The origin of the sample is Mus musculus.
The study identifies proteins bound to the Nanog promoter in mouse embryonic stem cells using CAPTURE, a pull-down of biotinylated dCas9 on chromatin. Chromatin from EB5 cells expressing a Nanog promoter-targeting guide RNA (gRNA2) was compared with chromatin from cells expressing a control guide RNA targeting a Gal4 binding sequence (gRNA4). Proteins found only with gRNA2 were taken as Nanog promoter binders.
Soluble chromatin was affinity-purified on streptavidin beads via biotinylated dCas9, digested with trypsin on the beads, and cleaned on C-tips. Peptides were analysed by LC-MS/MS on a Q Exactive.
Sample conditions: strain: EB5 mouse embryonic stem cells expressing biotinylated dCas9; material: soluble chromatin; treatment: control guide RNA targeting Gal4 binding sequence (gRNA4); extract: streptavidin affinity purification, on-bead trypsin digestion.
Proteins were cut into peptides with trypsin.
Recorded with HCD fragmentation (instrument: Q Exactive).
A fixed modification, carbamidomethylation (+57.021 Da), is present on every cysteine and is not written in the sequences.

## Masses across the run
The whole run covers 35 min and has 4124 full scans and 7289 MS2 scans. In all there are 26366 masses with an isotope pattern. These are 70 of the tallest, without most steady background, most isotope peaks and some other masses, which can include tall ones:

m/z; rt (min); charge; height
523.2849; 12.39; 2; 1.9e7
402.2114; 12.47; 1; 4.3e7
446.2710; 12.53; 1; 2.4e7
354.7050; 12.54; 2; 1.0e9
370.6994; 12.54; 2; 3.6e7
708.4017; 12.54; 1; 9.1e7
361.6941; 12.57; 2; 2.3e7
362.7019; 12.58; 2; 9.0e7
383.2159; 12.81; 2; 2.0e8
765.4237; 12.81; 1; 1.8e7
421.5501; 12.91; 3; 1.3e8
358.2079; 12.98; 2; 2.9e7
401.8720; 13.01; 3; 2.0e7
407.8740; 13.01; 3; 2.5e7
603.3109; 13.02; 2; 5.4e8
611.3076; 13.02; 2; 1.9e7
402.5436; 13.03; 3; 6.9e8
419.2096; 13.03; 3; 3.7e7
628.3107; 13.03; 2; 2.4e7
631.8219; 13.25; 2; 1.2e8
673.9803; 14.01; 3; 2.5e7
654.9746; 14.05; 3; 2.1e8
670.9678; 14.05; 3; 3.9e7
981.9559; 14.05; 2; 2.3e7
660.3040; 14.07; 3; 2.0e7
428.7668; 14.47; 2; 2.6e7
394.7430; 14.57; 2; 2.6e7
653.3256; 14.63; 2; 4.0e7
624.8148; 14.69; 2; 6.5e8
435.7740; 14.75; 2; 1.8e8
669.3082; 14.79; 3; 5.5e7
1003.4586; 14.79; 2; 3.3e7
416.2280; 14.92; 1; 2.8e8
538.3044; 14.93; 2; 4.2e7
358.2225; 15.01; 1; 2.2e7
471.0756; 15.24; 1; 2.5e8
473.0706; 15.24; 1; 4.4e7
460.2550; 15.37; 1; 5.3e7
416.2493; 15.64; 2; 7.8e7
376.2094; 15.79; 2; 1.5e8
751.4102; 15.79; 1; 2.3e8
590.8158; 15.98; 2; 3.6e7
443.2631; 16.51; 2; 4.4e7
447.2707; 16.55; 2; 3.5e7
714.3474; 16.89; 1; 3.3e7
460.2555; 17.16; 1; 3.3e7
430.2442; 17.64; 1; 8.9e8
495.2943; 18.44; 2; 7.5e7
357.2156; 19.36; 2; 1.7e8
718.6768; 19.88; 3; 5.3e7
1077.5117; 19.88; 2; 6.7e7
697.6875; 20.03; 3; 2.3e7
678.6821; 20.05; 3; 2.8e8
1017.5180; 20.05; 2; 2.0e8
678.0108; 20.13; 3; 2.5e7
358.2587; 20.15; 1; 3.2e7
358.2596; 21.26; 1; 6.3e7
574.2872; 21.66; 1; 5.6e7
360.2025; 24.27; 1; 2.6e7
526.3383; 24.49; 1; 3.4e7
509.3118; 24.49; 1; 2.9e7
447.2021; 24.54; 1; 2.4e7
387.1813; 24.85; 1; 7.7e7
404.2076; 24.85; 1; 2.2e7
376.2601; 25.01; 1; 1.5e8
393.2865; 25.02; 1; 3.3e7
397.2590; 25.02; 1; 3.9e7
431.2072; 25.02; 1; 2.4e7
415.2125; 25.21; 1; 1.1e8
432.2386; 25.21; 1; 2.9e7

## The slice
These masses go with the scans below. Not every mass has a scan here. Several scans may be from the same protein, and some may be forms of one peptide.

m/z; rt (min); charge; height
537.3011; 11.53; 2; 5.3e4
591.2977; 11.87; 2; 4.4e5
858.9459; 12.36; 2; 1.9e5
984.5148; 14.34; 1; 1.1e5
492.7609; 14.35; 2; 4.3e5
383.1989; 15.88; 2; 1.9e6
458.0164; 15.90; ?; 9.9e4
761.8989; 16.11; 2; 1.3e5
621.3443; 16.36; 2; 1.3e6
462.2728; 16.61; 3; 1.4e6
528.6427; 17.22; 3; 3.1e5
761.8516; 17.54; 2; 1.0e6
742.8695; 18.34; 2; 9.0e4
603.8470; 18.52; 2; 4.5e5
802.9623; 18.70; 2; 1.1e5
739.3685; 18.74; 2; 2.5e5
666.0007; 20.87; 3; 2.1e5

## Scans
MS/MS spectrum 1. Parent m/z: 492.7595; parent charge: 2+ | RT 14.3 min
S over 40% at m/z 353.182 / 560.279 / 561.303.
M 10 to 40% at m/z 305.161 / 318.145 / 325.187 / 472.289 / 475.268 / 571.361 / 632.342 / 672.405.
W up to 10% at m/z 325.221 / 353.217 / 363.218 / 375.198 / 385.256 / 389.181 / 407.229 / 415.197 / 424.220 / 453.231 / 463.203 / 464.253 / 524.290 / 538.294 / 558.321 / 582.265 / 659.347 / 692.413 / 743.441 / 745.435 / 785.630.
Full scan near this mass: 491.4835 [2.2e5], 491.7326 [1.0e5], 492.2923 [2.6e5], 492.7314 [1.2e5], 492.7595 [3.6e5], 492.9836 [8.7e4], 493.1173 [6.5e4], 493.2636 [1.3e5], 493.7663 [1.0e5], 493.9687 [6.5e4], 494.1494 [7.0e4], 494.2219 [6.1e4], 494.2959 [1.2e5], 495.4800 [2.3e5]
Putative IDs:
* (-17.03)-QQLAPGYPK | 0.95
Assigned peaks: internal PGY (318.145), a3 (325.187), b3 (353.182), internal APGY (389.181), y3 (407.229), internal PGYP (415.197), b4 (424.220), y4 (464.253), b6-18 (560.279), y5 (561.303), y6 (632.342)

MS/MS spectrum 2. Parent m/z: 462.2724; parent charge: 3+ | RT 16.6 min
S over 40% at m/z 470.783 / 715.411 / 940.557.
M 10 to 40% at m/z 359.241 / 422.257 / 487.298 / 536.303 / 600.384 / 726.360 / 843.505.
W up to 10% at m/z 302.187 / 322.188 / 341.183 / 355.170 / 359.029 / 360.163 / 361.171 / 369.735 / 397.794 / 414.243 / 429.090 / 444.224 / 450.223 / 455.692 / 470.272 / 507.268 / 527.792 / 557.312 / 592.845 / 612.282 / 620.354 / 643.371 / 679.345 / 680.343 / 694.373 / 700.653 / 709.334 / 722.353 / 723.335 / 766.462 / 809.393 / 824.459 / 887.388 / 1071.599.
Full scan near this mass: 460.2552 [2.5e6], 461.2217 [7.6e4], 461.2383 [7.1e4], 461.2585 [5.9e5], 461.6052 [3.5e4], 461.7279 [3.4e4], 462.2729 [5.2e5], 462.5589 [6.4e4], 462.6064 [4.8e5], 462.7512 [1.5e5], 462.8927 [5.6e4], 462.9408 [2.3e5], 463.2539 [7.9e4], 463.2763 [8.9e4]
Putative IDs:
* VTIMPKDIQLAR | 0.99
Assigned peaks: internal PKD (341.183), y3 (359.241), y7^2 (422.257), y4-17 (470.272), y8^2 (470.783), y4 (487.298), y9-17^2 (527.792), y9^2 (536.303), y10^2 (592.845), y5 (600.384), y11^2 (643.371), y6 (715.411), y7 (843.505), y8 (940.557), y9 (1071.599)

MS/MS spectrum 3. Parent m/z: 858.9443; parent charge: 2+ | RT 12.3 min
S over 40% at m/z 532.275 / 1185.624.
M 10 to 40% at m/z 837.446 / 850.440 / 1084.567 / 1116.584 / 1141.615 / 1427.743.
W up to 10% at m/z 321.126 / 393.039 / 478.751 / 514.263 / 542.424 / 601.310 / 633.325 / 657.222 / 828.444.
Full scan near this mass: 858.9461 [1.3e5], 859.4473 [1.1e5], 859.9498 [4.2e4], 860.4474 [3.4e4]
Putative IDs:
* (+43.01)-SSQVRPVSTVTPGSSGK | 0.35
Assigned peaks: y6-18 (514.263), y6 (532.275), b5 (601.310), y7 (633.325), p-17^2 (850.440), b10 (1084.567), y12 (1116.584), b11 (1185.624)

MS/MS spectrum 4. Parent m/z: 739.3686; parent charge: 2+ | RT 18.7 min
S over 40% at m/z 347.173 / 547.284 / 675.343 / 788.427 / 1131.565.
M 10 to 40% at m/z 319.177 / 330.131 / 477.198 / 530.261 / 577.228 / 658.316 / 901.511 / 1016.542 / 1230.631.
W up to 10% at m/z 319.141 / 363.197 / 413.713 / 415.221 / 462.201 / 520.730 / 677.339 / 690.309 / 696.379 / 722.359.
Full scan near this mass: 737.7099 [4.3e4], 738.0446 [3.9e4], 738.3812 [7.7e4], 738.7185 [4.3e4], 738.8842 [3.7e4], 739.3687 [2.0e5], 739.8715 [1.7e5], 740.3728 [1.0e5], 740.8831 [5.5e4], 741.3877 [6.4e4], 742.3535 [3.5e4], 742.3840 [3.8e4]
Putative IDs:
* (+43.01)-GFVDDIIQPSSTR | 0.90
Assigned peaks: a3 (319.177), internal VDD (330.131), b3 (347.173), y3 (363.197), b4 (462.201), internal FVDD (477.198), y5-17 (530.261), y5 (547.284), b5 (577.228), y6-17 (658.316), y6 (675.343), b6 (690.309), y7 (788.427), y8 (901.511), y9 (1016.542), y10 (1131.565), y11 (1230.631)

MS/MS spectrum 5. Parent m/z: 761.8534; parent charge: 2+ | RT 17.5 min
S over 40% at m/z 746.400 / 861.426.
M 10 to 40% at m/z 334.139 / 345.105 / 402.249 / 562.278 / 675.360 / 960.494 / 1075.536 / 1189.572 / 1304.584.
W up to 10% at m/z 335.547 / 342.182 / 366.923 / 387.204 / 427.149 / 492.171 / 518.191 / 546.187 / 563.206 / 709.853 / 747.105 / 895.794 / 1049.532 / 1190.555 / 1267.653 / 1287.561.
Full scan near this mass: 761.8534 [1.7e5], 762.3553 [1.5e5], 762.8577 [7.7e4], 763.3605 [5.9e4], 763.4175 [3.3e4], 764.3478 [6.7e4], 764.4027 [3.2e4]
Putative IDs:
* AFDNDVDALCNLR | 0.99
Assigned peaks: b3 (334.139), internal DND (345.105), y3 (402.249), internal FDND (492.171), b5-17 (546.187), y4 (562.278), b5 (563.206), y5 (675.360), y6 (746.400), y7 (861.426), y8 (960.494), y9 (1075.536), y10 (1189.572), y11-17 (1287.561), y11 (1304.584)

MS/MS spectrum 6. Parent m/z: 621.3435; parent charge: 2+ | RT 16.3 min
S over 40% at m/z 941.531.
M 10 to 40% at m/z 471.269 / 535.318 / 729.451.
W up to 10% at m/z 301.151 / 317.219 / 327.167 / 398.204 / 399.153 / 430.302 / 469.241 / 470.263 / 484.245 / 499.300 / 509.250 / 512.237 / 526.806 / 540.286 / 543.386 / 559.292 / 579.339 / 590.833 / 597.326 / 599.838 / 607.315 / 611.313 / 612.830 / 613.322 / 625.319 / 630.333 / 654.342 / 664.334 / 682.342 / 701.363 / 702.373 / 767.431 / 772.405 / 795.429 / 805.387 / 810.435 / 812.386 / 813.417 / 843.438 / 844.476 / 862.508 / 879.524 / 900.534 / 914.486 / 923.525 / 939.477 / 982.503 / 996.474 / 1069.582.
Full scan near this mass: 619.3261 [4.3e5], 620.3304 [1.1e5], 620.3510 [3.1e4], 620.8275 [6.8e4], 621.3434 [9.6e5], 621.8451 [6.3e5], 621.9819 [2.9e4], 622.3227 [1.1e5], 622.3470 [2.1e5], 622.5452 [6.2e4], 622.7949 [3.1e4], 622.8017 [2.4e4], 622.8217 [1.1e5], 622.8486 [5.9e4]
Putative IDs:
* (+43.01)-EKPDGELLGIK | 0.85
Assigned peaks: b2 (301.151), y3 (317.219), b3 (398.204), internal PDGE (399.153), y4 (430.302), y9^2 (471.269), internal PDGEL (512.237), y10-17^2 (526.806), y10^2 (535.318), y5 (543.386), p-17^2 (612.830), internal PDGELL (625.319), y7 (729.451), b7 (812.386), y8 (844.476), y9-18 (923.525), y9 (941.531)

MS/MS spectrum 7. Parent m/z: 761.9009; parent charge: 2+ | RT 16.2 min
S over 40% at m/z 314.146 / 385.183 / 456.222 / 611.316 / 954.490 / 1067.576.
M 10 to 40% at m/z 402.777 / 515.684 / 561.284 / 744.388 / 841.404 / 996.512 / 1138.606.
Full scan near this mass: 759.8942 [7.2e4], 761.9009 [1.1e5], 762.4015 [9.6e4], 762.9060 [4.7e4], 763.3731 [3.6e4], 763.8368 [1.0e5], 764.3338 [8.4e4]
Putative IDs:
* (+43.01)-AAGAAAIITEPEHTK | 0.40
Assigned peaks: b4 (314.146), b5 (385.183), b6 (456.222), y5 (611.316), y7 (841.404), y8 (954.490), y9 (1067.576), y10 (1138.606)

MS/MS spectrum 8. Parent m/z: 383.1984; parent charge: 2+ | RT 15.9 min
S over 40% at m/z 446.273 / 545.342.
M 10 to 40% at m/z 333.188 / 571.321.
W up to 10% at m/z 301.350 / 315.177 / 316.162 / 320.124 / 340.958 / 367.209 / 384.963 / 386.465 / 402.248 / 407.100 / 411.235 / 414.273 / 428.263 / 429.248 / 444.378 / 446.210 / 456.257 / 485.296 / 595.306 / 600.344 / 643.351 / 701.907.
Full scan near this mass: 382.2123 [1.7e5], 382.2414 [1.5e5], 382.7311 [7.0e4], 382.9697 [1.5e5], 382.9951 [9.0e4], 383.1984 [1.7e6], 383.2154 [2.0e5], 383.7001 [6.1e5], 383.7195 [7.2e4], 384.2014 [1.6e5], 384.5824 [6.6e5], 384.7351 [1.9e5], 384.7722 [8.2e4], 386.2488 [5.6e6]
Putative IDs:
* DGFISAR | 0.70
Assigned peaks: y3-18 (315.177), y3-17 (316.162), b3 (320.124), y3 (333.188), y4-18 (428.263), y4-17 (429.248), y4 (446.273)

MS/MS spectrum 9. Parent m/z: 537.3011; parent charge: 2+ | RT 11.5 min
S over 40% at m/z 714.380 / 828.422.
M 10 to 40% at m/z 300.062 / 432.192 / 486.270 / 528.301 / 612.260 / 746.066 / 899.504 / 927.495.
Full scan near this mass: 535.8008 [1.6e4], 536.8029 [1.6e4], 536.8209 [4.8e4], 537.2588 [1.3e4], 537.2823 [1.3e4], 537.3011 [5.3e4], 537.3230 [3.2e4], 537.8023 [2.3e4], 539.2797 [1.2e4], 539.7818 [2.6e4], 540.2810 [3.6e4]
Putative IDs:
* LRSEIDNVK | 0.75
Assigned peaks: b4 (486.270), p-18^2 (528.301), b6 (714.380), b7 (828.422), b8 (927.495)

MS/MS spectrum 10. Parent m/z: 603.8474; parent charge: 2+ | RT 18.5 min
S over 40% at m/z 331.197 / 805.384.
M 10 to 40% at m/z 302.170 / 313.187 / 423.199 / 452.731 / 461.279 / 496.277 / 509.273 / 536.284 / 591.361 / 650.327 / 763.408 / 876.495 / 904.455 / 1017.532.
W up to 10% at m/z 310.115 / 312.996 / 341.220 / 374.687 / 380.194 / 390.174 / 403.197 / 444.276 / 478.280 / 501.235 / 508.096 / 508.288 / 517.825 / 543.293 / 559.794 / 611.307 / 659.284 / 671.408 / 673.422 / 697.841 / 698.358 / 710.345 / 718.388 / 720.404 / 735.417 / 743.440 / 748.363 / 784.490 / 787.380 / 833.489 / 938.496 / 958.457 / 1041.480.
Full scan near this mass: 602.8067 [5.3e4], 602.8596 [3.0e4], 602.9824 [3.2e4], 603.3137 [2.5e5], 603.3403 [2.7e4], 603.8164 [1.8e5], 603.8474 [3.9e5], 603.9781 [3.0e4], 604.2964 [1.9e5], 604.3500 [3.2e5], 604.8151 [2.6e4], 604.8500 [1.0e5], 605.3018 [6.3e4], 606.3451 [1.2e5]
Putative IDs:
* (+43.01)-ELHINLIPSK | 0.85
Assigned peaks: y3-18 (313.187), y3 (331.197), internal INL (341.220), b3 (423.199), y4 (444.276), y8^2 (461.279), internal LHIN (478.280), a4 (508.288), y9^2 (517.825), b4 (536.284), b5 (650.327), y6 (671.408), a6 (735.417), b6 (763.408), y7 (784.490), b7 (876.495)

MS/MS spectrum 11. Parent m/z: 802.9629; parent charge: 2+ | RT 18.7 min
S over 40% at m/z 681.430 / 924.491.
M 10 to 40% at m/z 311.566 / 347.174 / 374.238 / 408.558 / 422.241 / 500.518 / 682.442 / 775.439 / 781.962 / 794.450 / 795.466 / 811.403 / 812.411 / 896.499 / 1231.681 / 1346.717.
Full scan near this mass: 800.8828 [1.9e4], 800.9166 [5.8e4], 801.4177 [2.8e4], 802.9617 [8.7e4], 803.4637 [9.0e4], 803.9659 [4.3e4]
Putative IDs:
* (+43.01)-IEGRPGASLPPLNLK | 0.30
Assigned peaks: y3 (374.238), internal PPLN (422.241), y6 (681.430), p-17^2 (794.450), b8 (811.403), b8+i (812.411), a9 (896.499), b9 (924.491), b12 (1231.681)

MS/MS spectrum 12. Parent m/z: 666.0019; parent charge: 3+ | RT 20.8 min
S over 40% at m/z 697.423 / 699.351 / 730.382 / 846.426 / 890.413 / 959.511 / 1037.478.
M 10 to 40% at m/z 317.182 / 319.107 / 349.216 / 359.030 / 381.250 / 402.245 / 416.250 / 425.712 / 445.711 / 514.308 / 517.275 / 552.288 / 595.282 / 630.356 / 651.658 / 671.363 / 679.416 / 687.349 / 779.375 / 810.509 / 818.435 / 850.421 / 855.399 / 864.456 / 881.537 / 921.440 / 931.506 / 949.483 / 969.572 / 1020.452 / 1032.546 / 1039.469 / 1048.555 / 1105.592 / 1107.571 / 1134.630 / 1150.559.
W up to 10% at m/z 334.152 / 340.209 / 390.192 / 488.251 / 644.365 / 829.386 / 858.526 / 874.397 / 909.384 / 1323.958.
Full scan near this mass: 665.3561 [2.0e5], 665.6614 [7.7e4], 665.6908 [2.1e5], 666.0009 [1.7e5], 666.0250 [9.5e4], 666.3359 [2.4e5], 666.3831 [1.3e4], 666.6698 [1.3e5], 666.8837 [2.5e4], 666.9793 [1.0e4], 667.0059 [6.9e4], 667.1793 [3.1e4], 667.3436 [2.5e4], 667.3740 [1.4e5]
Putative IDs:
* (+43.01)-RPPSAFFLFCSENRPK | 0.75
Assigned peaks: y7^2 (445.711), y4 (514.308), b5 (552.288), a6 (671.363), b6 (699.351), y6 (730.382), a7 (818.435), b7-17 (829.386), b7 (846.426), y14^2 (850.421), y7 (890.413), b8 (959.511), y8-17 (1020.452), y8 (1037.478), y9 (1150.559)

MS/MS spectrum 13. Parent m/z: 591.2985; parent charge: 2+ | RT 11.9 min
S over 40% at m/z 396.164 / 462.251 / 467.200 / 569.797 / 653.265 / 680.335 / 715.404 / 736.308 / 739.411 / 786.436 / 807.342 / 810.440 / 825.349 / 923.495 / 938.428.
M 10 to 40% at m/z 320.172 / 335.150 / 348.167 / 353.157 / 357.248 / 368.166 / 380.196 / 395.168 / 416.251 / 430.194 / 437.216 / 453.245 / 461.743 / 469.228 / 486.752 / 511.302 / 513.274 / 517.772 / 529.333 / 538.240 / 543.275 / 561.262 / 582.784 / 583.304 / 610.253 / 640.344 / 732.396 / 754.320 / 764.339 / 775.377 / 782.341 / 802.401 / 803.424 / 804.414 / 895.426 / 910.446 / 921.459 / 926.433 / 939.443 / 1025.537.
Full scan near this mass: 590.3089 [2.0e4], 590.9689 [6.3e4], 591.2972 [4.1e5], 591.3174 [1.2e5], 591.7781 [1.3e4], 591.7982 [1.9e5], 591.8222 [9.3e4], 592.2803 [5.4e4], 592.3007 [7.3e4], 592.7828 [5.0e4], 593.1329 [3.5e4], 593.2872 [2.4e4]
Putative IDs:
* (+43.01)-SQHAADTALPK | 0.65
Assigned peaks: y3 (357.248), a3 (368.166), internal HAAD (395.168), b3 (396.164), y9-18^2 (453.245), y9^2 (462.251), b4 (467.200), y10-17^2 (517.772), y5 (529.333), b5 (538.240), p-17^2 (582.784), b6 (653.265), y7 (715.404), b7-18 (736.308), b7 (754.320), y8 (786.436), b8-18 (807.342), b8 (825.349), y9 (923.495), b9 (938.428)

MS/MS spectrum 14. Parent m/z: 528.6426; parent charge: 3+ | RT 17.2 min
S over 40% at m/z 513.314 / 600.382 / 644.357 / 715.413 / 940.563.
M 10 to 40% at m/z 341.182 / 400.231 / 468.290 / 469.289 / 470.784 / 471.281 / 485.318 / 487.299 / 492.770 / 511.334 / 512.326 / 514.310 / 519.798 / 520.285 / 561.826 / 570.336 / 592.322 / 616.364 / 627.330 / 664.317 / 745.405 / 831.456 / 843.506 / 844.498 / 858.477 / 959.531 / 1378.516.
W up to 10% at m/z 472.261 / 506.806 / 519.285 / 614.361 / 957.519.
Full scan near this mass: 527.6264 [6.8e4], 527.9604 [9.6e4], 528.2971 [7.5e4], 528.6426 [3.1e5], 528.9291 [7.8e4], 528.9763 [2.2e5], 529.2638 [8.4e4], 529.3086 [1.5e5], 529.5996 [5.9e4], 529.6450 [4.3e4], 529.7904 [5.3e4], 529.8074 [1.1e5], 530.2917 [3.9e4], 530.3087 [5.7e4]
Against scan 2, this peptide measures about 199.11 Da heavier. The peaks in common include scan 2's y4, y5, y6, y7, y8 and y8^2.
Putative IDs:
* (+43.01)-RVTIMPKDIQLAR | 0.80
Assigned peaks: internal PKD (341.182), b3 (400.231), y4-18 (469.289), y8^2 (470.784), a4 (485.318), y4 (487.299), b8^2 (492.770), b4 (513.314), y5 (600.382), a5 (616.364), b5-17 (627.330), b5 (644.357), y6 (715.413), y7 (843.506), y8 (940.563)

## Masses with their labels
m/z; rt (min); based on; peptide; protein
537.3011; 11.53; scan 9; LRSEIDNVK (uncertain); -
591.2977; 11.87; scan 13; (+43.01)-SQHAADTALPK (uncertain); Tcof1, if the peptide is right
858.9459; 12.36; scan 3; (+43.01)-SSQVRPVSTVTPGSSGK (only a guess); Tcof1, if the peptide is right
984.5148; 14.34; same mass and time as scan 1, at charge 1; (-17.03)-QQLAPGYPK; Tcof1
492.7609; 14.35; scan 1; (-17.03)-QQLAPGYPK; Tcof1
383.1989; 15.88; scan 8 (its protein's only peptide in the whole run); DGFISAR (uncertain); Fkbp14, if the peptide is right (rests on one peptide)
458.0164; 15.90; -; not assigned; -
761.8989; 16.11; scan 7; (+43.01)-AAGAAAIITEPEHTK (only a guess); Rcc2, if the peptide is right
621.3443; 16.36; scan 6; (+43.01)-EKPDGELLGIK; Tcof1
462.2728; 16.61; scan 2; VTIMPKDIQLAR; H3c2 (or a close relative)
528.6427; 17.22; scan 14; (+43.01)-RVTIMPKDIQLAR (uncertain); H3c2 (or a close relative), if the peptide is right
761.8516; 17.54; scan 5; AFDNDVDALCNLR; Pccb
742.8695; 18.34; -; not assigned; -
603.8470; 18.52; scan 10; (+43.01)-ELHINLIPSK; Hsp90aa1
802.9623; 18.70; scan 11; (+43.01)-IEGRPGASLPPLNLK (only a guess); Pc, if the peptide is right
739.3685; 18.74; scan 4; (+43.01)-GFVDDIIQPSSTR; Pccb
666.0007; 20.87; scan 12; (+43.01)-RPPSAFFLFCSENRPK (uncertain); Hmgb2, if the peptide is right

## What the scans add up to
- Scans 1 and 6: 2 peptides of Treacle protein (Tcof1, O08784). These scans cover residues 977-985 and 1250-1260 of its 1320 residues. Scans 3 and 13 may belong here too.
- Scans 4 and 5: 2 peptides of Propionyl-CoA carboxylase beta chain, mitochondrial (Pccb, Q99MN9). These scans cover residues 262-274 and 502-514 of its 541 residues.